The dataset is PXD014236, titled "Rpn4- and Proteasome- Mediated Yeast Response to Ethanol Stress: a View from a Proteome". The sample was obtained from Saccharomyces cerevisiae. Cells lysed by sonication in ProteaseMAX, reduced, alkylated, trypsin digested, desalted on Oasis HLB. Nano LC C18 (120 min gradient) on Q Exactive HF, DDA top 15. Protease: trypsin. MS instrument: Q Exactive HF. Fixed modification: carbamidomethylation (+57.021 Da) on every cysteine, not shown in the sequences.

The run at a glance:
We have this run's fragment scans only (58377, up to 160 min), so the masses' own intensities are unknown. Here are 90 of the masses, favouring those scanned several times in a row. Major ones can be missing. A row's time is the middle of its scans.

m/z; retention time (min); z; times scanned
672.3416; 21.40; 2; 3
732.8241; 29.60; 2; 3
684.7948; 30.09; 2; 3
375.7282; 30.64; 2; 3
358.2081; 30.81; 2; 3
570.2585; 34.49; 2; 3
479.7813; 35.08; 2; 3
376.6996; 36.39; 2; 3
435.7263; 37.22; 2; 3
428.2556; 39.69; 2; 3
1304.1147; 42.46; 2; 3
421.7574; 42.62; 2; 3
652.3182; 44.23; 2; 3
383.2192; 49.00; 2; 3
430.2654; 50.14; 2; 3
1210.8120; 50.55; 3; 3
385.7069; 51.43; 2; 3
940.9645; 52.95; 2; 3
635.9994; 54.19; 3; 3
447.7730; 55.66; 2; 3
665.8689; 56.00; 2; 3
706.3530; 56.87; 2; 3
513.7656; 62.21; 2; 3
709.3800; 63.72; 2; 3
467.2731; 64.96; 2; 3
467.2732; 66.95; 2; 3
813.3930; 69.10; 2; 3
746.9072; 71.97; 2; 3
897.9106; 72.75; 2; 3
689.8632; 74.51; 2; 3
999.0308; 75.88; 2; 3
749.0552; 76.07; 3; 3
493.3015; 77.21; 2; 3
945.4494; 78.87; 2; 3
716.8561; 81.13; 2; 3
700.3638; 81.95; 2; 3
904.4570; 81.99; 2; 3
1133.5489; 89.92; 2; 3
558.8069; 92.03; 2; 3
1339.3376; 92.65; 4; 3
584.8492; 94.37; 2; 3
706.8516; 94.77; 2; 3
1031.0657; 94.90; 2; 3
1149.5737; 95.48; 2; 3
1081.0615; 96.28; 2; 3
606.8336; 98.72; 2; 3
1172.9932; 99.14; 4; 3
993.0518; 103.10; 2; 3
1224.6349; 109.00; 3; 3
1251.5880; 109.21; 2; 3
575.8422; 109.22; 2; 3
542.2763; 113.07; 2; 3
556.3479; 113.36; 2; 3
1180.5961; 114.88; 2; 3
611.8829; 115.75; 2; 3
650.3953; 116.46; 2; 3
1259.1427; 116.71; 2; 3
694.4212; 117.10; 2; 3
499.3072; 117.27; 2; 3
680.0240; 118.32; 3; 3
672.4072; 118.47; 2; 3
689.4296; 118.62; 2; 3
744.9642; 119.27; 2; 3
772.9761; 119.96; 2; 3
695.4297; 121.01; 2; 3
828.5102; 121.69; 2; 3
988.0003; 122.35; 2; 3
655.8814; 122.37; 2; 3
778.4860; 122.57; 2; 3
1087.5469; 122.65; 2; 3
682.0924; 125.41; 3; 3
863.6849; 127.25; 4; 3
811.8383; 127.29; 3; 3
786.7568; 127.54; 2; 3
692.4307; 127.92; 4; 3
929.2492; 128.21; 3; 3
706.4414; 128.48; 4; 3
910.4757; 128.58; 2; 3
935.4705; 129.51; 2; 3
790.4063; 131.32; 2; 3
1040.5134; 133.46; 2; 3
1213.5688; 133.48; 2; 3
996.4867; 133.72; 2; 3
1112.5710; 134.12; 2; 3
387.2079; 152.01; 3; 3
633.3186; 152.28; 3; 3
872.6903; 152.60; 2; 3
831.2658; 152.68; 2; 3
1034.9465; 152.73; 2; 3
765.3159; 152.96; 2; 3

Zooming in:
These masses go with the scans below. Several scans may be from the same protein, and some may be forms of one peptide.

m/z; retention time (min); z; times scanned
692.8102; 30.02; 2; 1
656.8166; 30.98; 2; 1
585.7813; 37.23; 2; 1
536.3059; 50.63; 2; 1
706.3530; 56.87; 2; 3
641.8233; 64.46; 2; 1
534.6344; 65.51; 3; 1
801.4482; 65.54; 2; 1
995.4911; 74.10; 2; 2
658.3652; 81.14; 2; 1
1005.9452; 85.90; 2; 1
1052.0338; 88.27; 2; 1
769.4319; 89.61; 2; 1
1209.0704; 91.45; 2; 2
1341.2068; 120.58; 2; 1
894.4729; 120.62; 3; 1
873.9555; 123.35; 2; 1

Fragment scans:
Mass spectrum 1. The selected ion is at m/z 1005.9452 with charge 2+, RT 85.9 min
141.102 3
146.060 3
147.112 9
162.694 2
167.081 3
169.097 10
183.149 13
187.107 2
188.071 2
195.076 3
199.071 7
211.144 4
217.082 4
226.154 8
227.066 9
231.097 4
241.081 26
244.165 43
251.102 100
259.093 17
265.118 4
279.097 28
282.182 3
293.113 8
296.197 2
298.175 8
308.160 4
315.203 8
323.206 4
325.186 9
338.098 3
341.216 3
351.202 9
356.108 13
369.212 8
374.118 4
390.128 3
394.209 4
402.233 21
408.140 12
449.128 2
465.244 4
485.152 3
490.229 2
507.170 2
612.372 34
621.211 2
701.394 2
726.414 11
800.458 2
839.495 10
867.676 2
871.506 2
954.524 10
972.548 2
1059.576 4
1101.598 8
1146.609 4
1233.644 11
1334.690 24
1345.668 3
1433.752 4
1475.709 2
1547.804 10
Hits:
1. DYEEEDEFDLNPISAPK (prob. 99%)
Identified fragments: 147.112 y1 | 244.165 y2 | 315.203 y3 | 402.233 y4 | 612.372 y6 | 726.414 y7 | 839.495 y8 | 954.524 y9 | 1101.598 y10 | 1345.668 y12 | 279.097 b2 | 408.140 b3 | 226.154 y2-H2O | 298.175 y3-NH3 | 390.128 b3-H2O | 251.102 a2 | 141.102 internal-AP-CO | 169.097 internal-AP | 183.149 internal-PI-CO | 211.144 internal-PI | 231.097 internal-EE-CO | 241.081 internal-EE-H2O | 259.093 internal-EE | 265.118 internal-YE-CO | 293.113 internal-YE | 325.186 internal-LNP | 356.108 internal-EED-H2O | 369.212 internal-PISA | 374.118 internal-EED | 490.229 internal-FDLN | 507.170 internal-DEFD

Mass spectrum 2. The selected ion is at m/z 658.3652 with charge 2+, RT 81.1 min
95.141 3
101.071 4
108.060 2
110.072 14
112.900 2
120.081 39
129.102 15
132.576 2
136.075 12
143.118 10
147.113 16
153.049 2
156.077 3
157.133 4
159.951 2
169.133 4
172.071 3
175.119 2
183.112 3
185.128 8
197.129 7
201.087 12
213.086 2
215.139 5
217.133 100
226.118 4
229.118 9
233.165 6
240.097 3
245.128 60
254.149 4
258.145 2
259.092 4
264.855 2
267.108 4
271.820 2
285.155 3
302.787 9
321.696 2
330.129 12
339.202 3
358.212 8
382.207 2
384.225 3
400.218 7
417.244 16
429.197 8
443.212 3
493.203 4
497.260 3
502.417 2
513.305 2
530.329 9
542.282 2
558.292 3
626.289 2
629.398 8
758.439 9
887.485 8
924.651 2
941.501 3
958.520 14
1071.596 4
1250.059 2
Hits:
1. PFLAEEVLNGVK (prob. 99%)
Identified fragments: 147.113 y1 | 417.244 y4 | 530.329 y5 | 629.398 y6 | 758.439 y7 | 887.485 y8 | 958.520 y9 | 1071.596 y10 | 245.128 b2 | 358.212 b3 | 558.292 b5 | 129.102 y1-H2O | 400.218 y4-NH3 | 513.305 y5-NH3 | 941.501 y9-NH3 | 217.133 a2 | 157.133 internal-LA-CO | 172.071 internal-NG | 185.128 internal-LA | 201.087 internal-AE | 229.118 internal-EV | 259.092 internal-EE | 285.155 internal-LNG | 330.129 internal-AEE | 384.225 internal-VLNG | 429.197 internal-AEEV | 443.212 internal-LAEE | 120.081 Imm-F

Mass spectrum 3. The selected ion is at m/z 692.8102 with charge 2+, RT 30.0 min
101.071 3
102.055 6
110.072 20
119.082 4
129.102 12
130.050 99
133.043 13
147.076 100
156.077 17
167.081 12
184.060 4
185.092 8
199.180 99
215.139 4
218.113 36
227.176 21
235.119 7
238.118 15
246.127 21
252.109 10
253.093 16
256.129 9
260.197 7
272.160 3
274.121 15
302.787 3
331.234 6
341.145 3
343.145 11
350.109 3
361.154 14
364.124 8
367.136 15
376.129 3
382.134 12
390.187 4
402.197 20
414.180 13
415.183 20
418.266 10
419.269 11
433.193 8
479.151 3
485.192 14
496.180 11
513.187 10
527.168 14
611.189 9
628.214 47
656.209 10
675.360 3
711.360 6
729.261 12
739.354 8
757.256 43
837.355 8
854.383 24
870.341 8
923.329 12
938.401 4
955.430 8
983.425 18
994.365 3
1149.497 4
Hits:
1. IITCNHDEPSAQ (prob. 98%)
Identified fragments: 147.076 y1 | 218.113 y2 | 402.197 y4 | 227.176 b2 | 739.354 b6 | 854.383 b7 | 983.425 b8 | 130.050 y1-NH3 | 837.355 b7-NH3 | 1149.497 b10-H2O | 199.180 a2 | 711.360 a6 | 955.430 a8 | 167.081 internal-PS-H2O | 185.092 internal-PS | 215.139 internal-IT | 238.118 internal-PSA-H2O | 252.109 internal-NH | 253.093 internal-HD | 256.129 internal-PSA | 364.124 internal-HDE-H2O | 367.136 internal-NHD | 376.129 internal-TCN | 382.134 internal-HDE | 496.180 internal-NHDE | 513.187 internal-TCNH | 527.168 internal-CNHD | 101.071 Imm-Q | 102.055 Imm-E | 110.072 Imm-H | 133.043 Imm-C(cam)

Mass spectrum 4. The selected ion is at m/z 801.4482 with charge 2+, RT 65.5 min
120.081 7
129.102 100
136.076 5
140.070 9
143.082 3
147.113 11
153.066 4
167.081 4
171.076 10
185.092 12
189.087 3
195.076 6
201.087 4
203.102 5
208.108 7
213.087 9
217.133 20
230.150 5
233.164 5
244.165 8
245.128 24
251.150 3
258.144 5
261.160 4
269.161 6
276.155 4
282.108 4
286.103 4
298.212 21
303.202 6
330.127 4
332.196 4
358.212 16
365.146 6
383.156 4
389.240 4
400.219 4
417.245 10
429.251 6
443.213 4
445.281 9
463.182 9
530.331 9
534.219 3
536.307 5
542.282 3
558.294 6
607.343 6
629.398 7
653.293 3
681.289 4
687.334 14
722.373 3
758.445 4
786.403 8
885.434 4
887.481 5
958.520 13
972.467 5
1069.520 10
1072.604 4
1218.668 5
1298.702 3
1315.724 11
Compared with scan 2, this peptide measures about 286.17 Da heavier. The peaks in common include that scan's y1, y4, y5, y6, y7, y8 and y9.
Hits:
1. GTKPFLAEEVLNGVK (prob. 99%)
Identified fragments: 147.113 y1 | 303.202 y3 | 417.245 y4 | 530.331 y5 | 629.398 y6 | 758.445 y7 | 887.481 y8 | 958.520 y9 | 536.307 y10²⁺ | 1218.668 y11 | 1315.724 y12 | 358.212 b7²⁺ | 129.102 y1-H2O | 400.219 y4-NH3 | 1298.702 y12-NH3 | 269.161 b3-H2O | 330.127 internal-AEE | 332.196 internal-FLA | 429.251 internal-PFLA | 443.213 internal-LAEE | 558.294 internal-PFLAE | 687.334 internal-PFLAEE | 120.081 Imm-F

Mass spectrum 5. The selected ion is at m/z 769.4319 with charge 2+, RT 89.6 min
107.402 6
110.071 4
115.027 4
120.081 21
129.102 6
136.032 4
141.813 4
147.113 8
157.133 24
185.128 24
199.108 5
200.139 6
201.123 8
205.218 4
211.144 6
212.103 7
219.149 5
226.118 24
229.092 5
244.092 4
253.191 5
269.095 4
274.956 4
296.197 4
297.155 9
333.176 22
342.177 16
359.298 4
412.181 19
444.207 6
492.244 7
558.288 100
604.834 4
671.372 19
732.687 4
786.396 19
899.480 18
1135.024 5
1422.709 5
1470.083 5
Hits:
1. ALLNNLLDIPQADK (prob. 99%)
Identified fragments: 147.113 y1 | 333.176 y3 | 558.288 y5 | 671.372 y6 | 786.396 y7 | 899.480 y8 | 185.128 b2 | 129.102 y1-H2O | 444.207 y4-NH3 | 157.133 a2 | 211.144 internal-IP | 226.118 internal-PQ | 229.092 internal-NN | 297.155 internal-PQA | 342.177 internal-LNN | 412.181 internal-PQAD

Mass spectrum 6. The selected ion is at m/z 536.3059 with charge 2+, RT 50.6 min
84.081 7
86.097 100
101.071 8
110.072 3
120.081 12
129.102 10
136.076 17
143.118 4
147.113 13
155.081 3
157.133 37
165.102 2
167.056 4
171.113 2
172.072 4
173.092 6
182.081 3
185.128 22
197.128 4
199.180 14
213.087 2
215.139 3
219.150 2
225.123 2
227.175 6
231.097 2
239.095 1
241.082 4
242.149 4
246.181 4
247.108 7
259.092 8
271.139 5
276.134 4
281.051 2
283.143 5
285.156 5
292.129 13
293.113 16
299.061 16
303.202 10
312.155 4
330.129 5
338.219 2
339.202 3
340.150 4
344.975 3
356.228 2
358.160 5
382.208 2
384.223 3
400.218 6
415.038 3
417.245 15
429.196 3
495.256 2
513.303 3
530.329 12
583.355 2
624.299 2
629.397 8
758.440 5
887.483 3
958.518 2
Relative to scan 2, this peptide measures about 244.12 Da lighter. The peaks in common include scan 2's y1, y4, y5, y6, y7, y8 and y9.
Hits:
1. LAEEVLNGVK (prob. 99%)
Identified fragments: 147.113 y1 | 246.181 y2 | 303.202 y3 | 417.245 y4 | 530.329 y5 | 629.397 y6 | 758.440 y7 | 887.483 y8 | 958.518 y9 | 185.128 b2 | 129.102 y1-H2O | 400.218 y4-NH3 | 513.303 y5-NH3 | 157.133 a2 | 172.072 internal-NG | 231.097 internal-EE-CO | 241.082 internal-EE-H2O | 259.092 internal-EE | 271.139 internal-NGV | 285.156 internal-LNG | 330.129 internal-AEE | 340.150 internal-EEV-H2O | 358.160 internal-EEV | 384.223 internal-VLNG | 429.196 internal-AEEV | 84.081 Imm-K-NH3 | 86.097 Imm-L/I

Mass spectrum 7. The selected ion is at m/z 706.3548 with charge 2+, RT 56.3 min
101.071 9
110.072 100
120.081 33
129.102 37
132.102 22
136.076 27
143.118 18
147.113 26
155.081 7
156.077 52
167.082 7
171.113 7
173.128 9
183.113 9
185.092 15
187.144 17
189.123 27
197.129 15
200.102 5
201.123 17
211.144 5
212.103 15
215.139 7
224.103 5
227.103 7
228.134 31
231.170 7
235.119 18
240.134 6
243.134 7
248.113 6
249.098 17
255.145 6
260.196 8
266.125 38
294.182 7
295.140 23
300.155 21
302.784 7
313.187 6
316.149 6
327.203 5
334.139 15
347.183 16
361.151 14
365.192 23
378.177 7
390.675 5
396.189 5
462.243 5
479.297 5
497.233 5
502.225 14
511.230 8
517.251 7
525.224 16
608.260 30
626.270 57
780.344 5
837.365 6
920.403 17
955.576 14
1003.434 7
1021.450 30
Hits:
1. HQVCTPGGTTIAGL (prob. 99%)
Identified fragments: 132.102 y1 | 189.123 y2 | 266.125 b2 | 365.192 b3 | 525.224 b4 | 626.270 b5 | 780.344 b7 | 390.675 b7²⁺ | 837.365 b8 | 171.113 y2-H2O | 248.113 b2-H2O | 249.098 b2-NH3 | 347.183 b3-H2O | 608.260 b5-H2O | 920.403 b9-H2O | 1021.450 b10-H2O | 511.230 b10-H2O²⁺ | 155.081 internal-PG | 187.144 internal-TI-CO | 197.129 internal-TI-H2O | 212.103 internal-PGG | 215.139 internal-TI | 228.134 internal-QV | 361.151 internal-VCT | 101.071 Imm-Q | 110.072 Imm-H

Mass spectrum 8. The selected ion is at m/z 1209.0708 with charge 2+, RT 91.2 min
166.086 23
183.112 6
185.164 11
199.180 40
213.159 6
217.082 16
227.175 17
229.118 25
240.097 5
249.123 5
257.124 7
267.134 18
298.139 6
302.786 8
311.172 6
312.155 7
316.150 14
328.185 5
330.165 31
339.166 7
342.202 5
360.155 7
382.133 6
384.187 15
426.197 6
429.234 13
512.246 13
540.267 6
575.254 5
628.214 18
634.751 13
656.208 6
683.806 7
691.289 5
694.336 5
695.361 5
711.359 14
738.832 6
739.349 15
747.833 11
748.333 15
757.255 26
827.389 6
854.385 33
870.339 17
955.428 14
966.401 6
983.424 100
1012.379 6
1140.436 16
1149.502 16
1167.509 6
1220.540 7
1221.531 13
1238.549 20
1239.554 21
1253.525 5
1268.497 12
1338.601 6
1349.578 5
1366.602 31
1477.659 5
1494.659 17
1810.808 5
Against scan 3, the neutral mass is about 1032.52 Da heavier. Recurring here: scan 3's b2, b6, b7 and b8.
Hits:
1. IITCNHDEPSAQQVTDLVETF (prob. 99%)
Identified fragments: 166.086 y1 | 267.134 y2 | 227.175 b2 | 739.349 b6 | 854.385 b7 | 983.424 b8 | 1167.509 b10 | 1238.549 b11 | 1366.602 b12 | 683.806 b12²⁺ | 1494.659 b13 | 747.833 b13²⁺ | 249.123 y2-H2O | 966.401 b8-NH3 | 1149.502 b10-H2O | 575.254 b10-H2O²⁺ | 1220.540 b11-H2O | 1349.578 b12-NH3 | 738.832 b13-H2O²⁺ | 199.180 a2 | 711.359 a6 | 955.428 a8 | 1338.601 a12 | 185.164 internal-LV-CO | 213.159 internal-LV | 217.082 internal-TD | 229.118 internal-DL | 257.124 internal-QQ | 298.139 internal-VTD-H2O | 312.155 internal-TDL-H2O | 316.150 internal-VTD | 328.185 internal-DLV | 330.165 internal-TDL | 342.202 internal-LVE | 382.133 internal-HDE | 384.187 internal-PSAQ | 429.234 internal-VTDL | 512.246 internal-PSAQQ | 748.333 b13²⁺+i | 1239.554 b11+i

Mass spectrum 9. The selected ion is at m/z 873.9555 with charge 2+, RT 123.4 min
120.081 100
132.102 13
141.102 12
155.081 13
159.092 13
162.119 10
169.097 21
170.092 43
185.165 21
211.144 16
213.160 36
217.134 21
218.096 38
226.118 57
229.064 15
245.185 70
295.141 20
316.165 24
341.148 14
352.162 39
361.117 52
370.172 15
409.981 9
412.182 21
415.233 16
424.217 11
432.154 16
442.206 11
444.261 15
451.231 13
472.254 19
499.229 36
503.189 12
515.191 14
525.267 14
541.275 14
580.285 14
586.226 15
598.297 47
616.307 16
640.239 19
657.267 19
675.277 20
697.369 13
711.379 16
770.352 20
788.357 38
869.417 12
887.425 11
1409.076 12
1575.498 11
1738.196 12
Hits:
1. NMDAATALVGSGPAFVLL (prob. 90%)
Identified fragments: 132.102 y1 | 245.185 y2 | 361.117 b3 | 432.154 b4 | 503.189 b5 | 675.277 b7 | 788.357 b8 | 887.425 b9 | 229.064 b2-NH3 | 586.226 b6-H2O | 657.267 b7-H2O | 770.352 b8-H2O | 869.417 b9-H2O | 218.096 a2 | 226.118 internal-GPA | 316.165 internal-PAF | 415.233 internal-PAFV | 120.081 Imm-F

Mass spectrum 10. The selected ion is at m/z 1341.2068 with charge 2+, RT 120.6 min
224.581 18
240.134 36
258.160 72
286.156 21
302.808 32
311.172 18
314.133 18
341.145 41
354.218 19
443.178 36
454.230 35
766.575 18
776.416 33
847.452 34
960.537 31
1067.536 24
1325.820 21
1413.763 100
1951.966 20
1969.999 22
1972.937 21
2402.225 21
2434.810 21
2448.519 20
Hits:
1. WVGTVGIPTDEIPENILANISDSLK (prob. 60%)
2. none of these (prob. 40%)
Identified fragments: 776.416 y7 | 847.452 y8 | 960.537 y9 | 1413.763 y13 | 286.156 b2 | 258.160 a2 | 314.133 internal-PTD | 341.145 internal-PEN | 443.178 internal-PTDE | 454.230 internal-IPEN

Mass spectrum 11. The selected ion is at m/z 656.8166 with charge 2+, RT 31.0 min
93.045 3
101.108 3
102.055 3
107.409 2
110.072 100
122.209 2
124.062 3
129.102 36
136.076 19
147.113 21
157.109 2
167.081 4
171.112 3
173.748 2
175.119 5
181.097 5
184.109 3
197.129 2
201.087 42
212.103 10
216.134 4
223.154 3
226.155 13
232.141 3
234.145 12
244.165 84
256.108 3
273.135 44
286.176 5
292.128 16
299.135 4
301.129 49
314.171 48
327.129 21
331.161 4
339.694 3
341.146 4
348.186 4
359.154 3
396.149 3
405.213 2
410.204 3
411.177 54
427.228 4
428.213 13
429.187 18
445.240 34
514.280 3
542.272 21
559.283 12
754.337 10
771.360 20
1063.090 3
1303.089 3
Hits:
1. HYQIPDNPNSK (prob. 99%)
Identified fragments: 147.113 y1 | 234.145 y2 | 348.186 y3 | 445.240 y4 | 559.283 y5 | 771.360 y7 | 301.129 b2 | 429.187 b3 | 542.272 b4 | 129.102 y1-H2O | 216.134 y2-H2O | 331.161 y3-NH3 | 427.228 y4-H2O | 428.213 y4-NH3 | 411.177 b3-H2O | 273.135 a2 | 514.280 a4 | 184.109 internal-NP-CO | 212.103 internal-NP | 292.128 internal-YQ | 299.135 internal-PNS | 327.129 internal-PDN | 405.213 internal-YQI | 101.108 Imm-K | 110.072 Imm-H | 136.076 Imm-Y

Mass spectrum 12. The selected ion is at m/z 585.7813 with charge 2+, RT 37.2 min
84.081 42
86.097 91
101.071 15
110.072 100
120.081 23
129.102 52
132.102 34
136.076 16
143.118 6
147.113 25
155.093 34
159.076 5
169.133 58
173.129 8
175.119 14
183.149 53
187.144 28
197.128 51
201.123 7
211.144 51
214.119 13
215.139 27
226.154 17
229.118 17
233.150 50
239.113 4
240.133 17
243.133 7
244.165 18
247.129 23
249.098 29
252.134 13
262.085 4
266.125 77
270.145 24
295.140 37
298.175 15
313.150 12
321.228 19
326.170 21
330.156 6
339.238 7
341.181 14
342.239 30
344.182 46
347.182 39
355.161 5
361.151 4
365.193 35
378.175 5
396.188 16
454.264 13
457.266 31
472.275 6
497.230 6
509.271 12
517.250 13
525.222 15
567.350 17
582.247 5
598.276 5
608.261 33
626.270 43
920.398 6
Compared with scan 7, the neutral mass is about 241.15 Da lighter. Recurring here: scan 7's b2, b3, b4, b5 and y1.
Hits:
1. HQVCTPGGTTI (prob. 99%)
Identified fragments: 132.102 y1 | 233.150 y2 | 266.125 b2 | 365.193 b3 | 525.222 b4 | 626.270 b5 | 215.139 y2-H2O | 249.098 b2-NH3 | 347.182 b3-H2O | 608.261 b5-H2O | 920.398 b9-H2O | 497.230 a4 | 598.276 a5 | 313.150 internal-TPGG | 86.097 Imm-L/I | 101.071 Imm-Q | 110.072 Imm-H

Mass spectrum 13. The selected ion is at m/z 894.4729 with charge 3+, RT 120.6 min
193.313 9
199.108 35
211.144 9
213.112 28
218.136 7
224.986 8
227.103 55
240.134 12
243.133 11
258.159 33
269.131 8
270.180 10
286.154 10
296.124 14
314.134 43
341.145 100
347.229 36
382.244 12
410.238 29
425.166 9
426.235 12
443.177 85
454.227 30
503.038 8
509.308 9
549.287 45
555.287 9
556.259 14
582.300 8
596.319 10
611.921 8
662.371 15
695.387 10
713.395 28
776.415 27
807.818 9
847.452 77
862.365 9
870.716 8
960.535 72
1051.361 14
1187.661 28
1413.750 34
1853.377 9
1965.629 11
Hits:
1. WVGTVGIPTDEIPENILANISDSLK (prob. 90%)
Identified fragments: 347.229 y3 | 549.287 y5 | 662.371 y6 | 776.415 y7 | 847.452 y8 | 960.535 y9 | 1187.661 y11 | 1413.750 y13 | 286.154 b2 | 713.395 b7 | 582.300 b6-H2O | 695.387 b7-H2O | 258.159 a2 | 270.180 internal-VGI | 296.124 internal-PTD-H2O | 314.134 internal-PTD | 341.145 internal-PEN | 443.177 internal-PTDE | 454.227 internal-IPEN | 556.259 internal-PTDEI

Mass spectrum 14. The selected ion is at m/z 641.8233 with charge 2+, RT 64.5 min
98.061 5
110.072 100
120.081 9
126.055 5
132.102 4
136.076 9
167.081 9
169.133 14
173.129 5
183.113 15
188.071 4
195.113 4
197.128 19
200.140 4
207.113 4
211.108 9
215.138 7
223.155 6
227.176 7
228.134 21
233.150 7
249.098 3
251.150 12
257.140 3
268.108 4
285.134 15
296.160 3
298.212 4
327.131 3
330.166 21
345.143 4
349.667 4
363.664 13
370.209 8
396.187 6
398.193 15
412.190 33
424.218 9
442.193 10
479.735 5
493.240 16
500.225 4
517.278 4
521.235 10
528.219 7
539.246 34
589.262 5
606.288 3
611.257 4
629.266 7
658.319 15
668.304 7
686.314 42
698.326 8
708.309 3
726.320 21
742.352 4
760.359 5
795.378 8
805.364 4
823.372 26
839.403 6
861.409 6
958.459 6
Hits:
1. INPPTGADFHIT (prob. 95%)
Identified fragments: 233.150 y2 | 370.209 y3 | 517.278 y4 | 760.359 y7 | 861.409 y8 | 958.459 y9 | 479.735 y9²⁺ | 228.134 b2 | 215.138 y2-H2O | 742.352 y7-H2O | 211.108 b2-NH3 | 200.140 a2 | 296.160 internal-PPT | 345.143 internal-TGAD | 424.218 internal-PPTGA | 442.193 internal-PTGAD | 539.246 internal-PPTGAD | 589.262 internal-PTGADF | 110.072 Imm-H | 120.081 Imm-F

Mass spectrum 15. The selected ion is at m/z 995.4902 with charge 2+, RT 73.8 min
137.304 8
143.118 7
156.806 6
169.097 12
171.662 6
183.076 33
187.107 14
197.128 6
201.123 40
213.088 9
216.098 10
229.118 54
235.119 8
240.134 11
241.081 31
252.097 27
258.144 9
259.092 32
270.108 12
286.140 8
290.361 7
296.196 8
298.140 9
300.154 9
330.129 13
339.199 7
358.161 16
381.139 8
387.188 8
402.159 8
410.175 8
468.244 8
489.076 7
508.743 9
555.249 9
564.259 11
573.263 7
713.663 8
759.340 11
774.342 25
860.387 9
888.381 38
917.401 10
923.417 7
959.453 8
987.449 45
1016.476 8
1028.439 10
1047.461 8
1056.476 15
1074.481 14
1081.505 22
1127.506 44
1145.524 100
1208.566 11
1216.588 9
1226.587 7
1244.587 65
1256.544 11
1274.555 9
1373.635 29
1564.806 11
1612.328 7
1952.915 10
Hits:
1. VESTYGHNVSAVEEASVVL (prob. 90%)
Identified fragments: 229.118 b2 | 774.342 b7 | 888.381 b8 | 987.449 b9 | 1074.481 b10 | 1145.524 b11 | 573.263 b11²⁺ | 1244.587 b12 | 1373.635 b13 | 298.140 b3-H2O | 1056.476 b10-H2O | 1127.506 b11-H2O | 564.259 b11-H2O²⁺ | 1226.587 b12-H2O | 201.123 a2 | 860.387 a8 | 959.453 a9 | 1216.588 a12 | 169.097 internal-VS-H2O | 187.107 internal-VS | 240.134 internal-VSA-H2O | 241.081 internal-EE-H2O | 258.144 internal-VSA | 259.092 internal-EE | 300.154 internal-AVE | 330.129 internal-EEA | 358.161 internal-VEE | 387.188 internal-SAVE

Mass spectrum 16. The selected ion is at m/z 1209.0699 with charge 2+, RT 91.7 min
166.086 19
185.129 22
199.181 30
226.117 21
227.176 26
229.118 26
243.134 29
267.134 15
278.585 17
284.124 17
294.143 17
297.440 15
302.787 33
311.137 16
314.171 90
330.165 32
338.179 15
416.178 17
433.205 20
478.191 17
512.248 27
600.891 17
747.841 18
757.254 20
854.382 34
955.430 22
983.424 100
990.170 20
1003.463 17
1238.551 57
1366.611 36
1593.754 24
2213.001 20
The same precursor as scan 8. Shared peaks include that scan's b2, b7, b8, b11, b12, b13²⁺, y1 and y2.
Hits:
1. IITCNHDEPSAQQVTDLVETF (prob. 90%)
Identified fragments: 166.086 y1 | 267.134 y2 | 227.176 b2 | 854.382 b7 | 983.424 b8 | 1238.551 b11 | 1366.611 b12 | 747.841 b13²⁺ | 1593.754 b14 | 199.181 a2 | 955.430 a8 | 330.165 internal-TDL | 512.248 internal-PSAQQ

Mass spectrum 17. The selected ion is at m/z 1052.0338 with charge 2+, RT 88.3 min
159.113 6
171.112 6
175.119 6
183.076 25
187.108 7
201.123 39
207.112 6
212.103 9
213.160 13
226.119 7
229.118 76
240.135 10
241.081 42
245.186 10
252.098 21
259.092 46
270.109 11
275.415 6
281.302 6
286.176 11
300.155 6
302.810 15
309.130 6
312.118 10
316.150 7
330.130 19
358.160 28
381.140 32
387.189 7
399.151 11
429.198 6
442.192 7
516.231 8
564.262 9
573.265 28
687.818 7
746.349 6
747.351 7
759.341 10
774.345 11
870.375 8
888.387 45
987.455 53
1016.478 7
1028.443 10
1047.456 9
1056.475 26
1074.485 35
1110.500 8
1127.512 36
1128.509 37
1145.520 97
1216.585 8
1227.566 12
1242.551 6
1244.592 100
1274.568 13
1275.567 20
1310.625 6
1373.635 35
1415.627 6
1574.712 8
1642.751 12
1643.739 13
Compared with scan 15, the neutral mass is about 113.09 Da heavier. The peaks in common include scan 15's b7, b8, b9, b10, b11, b11²⁺, b12 and b13.
Hits:
1. VESTYGHNVSAVEEASVVLL (prob. 99%)
Identified fragments: 245.186 y2 | 229.118 b2 | 316.150 b3 | 774.345 b7 | 888.387 b8 | 987.455 b9 | 1074.485 b10 | 1145.520 b11 | 573.265 b11²⁺ | 1244.592 b12 | 1373.635 b13 | 870.375 b8-H2O | 1056.475 b10-H2O | 1127.512 b11-H2O | 1128.509 b11-NH3 | 564.262 b11-H2O²⁺ | 1227.566 b12-NH3 | 1642.751 b16-H2O | 201.123 a2 | 746.349 a7 | 159.113 internal-VS-CO | 171.112 internal-AV | 187.108 internal-VS | 213.160 internal-VL | 241.081 internal-EE-H2O | 259.092 internal-EE | 286.176 internal-SVV | 300.155 internal-AVE | 309.130 internal-GHN | 312.118 internal-EEA-H2O | 330.130 internal-EEA | 358.160 internal-VEE | 387.189 internal-SAVE | 429.198 internal-AVEE

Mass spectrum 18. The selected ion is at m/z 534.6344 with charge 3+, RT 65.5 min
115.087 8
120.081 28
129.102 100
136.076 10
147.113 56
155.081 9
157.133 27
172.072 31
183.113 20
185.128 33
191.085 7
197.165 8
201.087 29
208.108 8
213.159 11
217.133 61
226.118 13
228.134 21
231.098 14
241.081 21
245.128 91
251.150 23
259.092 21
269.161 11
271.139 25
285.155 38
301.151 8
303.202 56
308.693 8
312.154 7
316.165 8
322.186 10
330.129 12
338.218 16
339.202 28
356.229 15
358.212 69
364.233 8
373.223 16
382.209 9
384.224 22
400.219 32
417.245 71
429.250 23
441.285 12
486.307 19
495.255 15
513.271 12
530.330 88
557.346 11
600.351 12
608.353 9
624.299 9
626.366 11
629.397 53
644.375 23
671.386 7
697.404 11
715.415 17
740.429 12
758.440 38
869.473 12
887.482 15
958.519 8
Same neutral mass as scan 4, at another charge and at about the same time. Shared peaks include scan 4's y1, y3, y4, y5, y6, y7, y8 and y9.
Hits:
1. GTKPFLAEEVLNGVK (prob. 99%)
Identified fragments: 147.113 y1 | 303.202 y3 | 417.245 y4 | 530.330 y5 | 629.397 y6 | 758.440 y7 | 887.482 y8 | 958.519 y9 | 384.224 b4 | 644.375 b6 | 715.415 b7 | 358.212 b7²⁺ | 129.102 y1-H2O | 400.219 y4-NH3 | 740.429 y7-H2O | 869.473 y8-H2O | 269.161 b3-H2O | 626.366 b6-H2O | 697.404 b7-H2O | 356.229 a4 | 157.133 internal-LA-CO | 172.072 internal-NG | 185.128 internal-LA | 201.087 internal-AE | 213.159 internal-VL | 217.133 internal-PF-CO | 228.134 internal-LN | 231.098 internal-EE-CO | 241.081 internal-EE-H2O | 245.128 internal-PF | 259.092 internal-EE | 271.139 internal-NGV | 285.155 internal-LNG | 330.129 internal-AEE | 373.223 internal-KPF | 429.250 internal-PFLA | 486.307 internal-KPFL | 120.081 Imm-F

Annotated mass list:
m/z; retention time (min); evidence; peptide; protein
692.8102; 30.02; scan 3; IITCNHDEPSAQ; PRO3
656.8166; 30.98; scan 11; HYQIPDNPNSK; TSL1 (or a close relative)
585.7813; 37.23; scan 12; HQVCTPGGTTI; PRO3
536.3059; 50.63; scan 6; LAEEVLNGVK; PRO3
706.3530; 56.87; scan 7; HQVCTPGGTTIAGL; PRO3
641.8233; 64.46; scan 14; INPPTGADFHIT; MRH1 (or a close relative)
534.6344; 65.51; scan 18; GTKPFLAEEVLNGVK; PRO3
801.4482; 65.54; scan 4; GTKPFLAEEVLNGVK; PRO3
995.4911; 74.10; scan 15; VESTYGHNVSAVEEASVVL; PRO3
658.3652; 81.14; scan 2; PFLAEEVLNGVK; PRO3
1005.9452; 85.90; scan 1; DYEEEDEFDLNPISAPK; PTR2
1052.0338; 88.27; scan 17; VESTYGHNVSAVEEASVVLL; PRO3
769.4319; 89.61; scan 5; ALLNNLLDIPQADK; RKR1
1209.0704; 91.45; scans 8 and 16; IITCNHDEPSAQQVTDLVETF; PRO3
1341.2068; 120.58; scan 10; WVGTVGIPTDEIPENILANISDSLK (uncertain); TSL1, if the peptide is right
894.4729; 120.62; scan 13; WVGTVGIPTDEIPENILANISDSLK; TSL1
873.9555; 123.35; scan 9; NMDAATALVGSGPAFVLL; PRO3

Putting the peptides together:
- Scans 2, 3, 4, 6, 7, 8, 9, 12, 15, 16, 17 and 18: 10 peptides of Pyrroline-5-carboxylate reductase (PRO3, P32263). These scans cover residues 40-60, 69-103, 179-196 and 242-255 of its 286 residues.
- Scans 11 and 13: 2 peptides of Trehalose synthase complex regulatory subunit TSL1 (TSL1, P38427). These scans cover residues 378-402 and 434-444 of its 1098 residues. 1 of the peptides could also come from a close relative. Scan 10 may belong here too.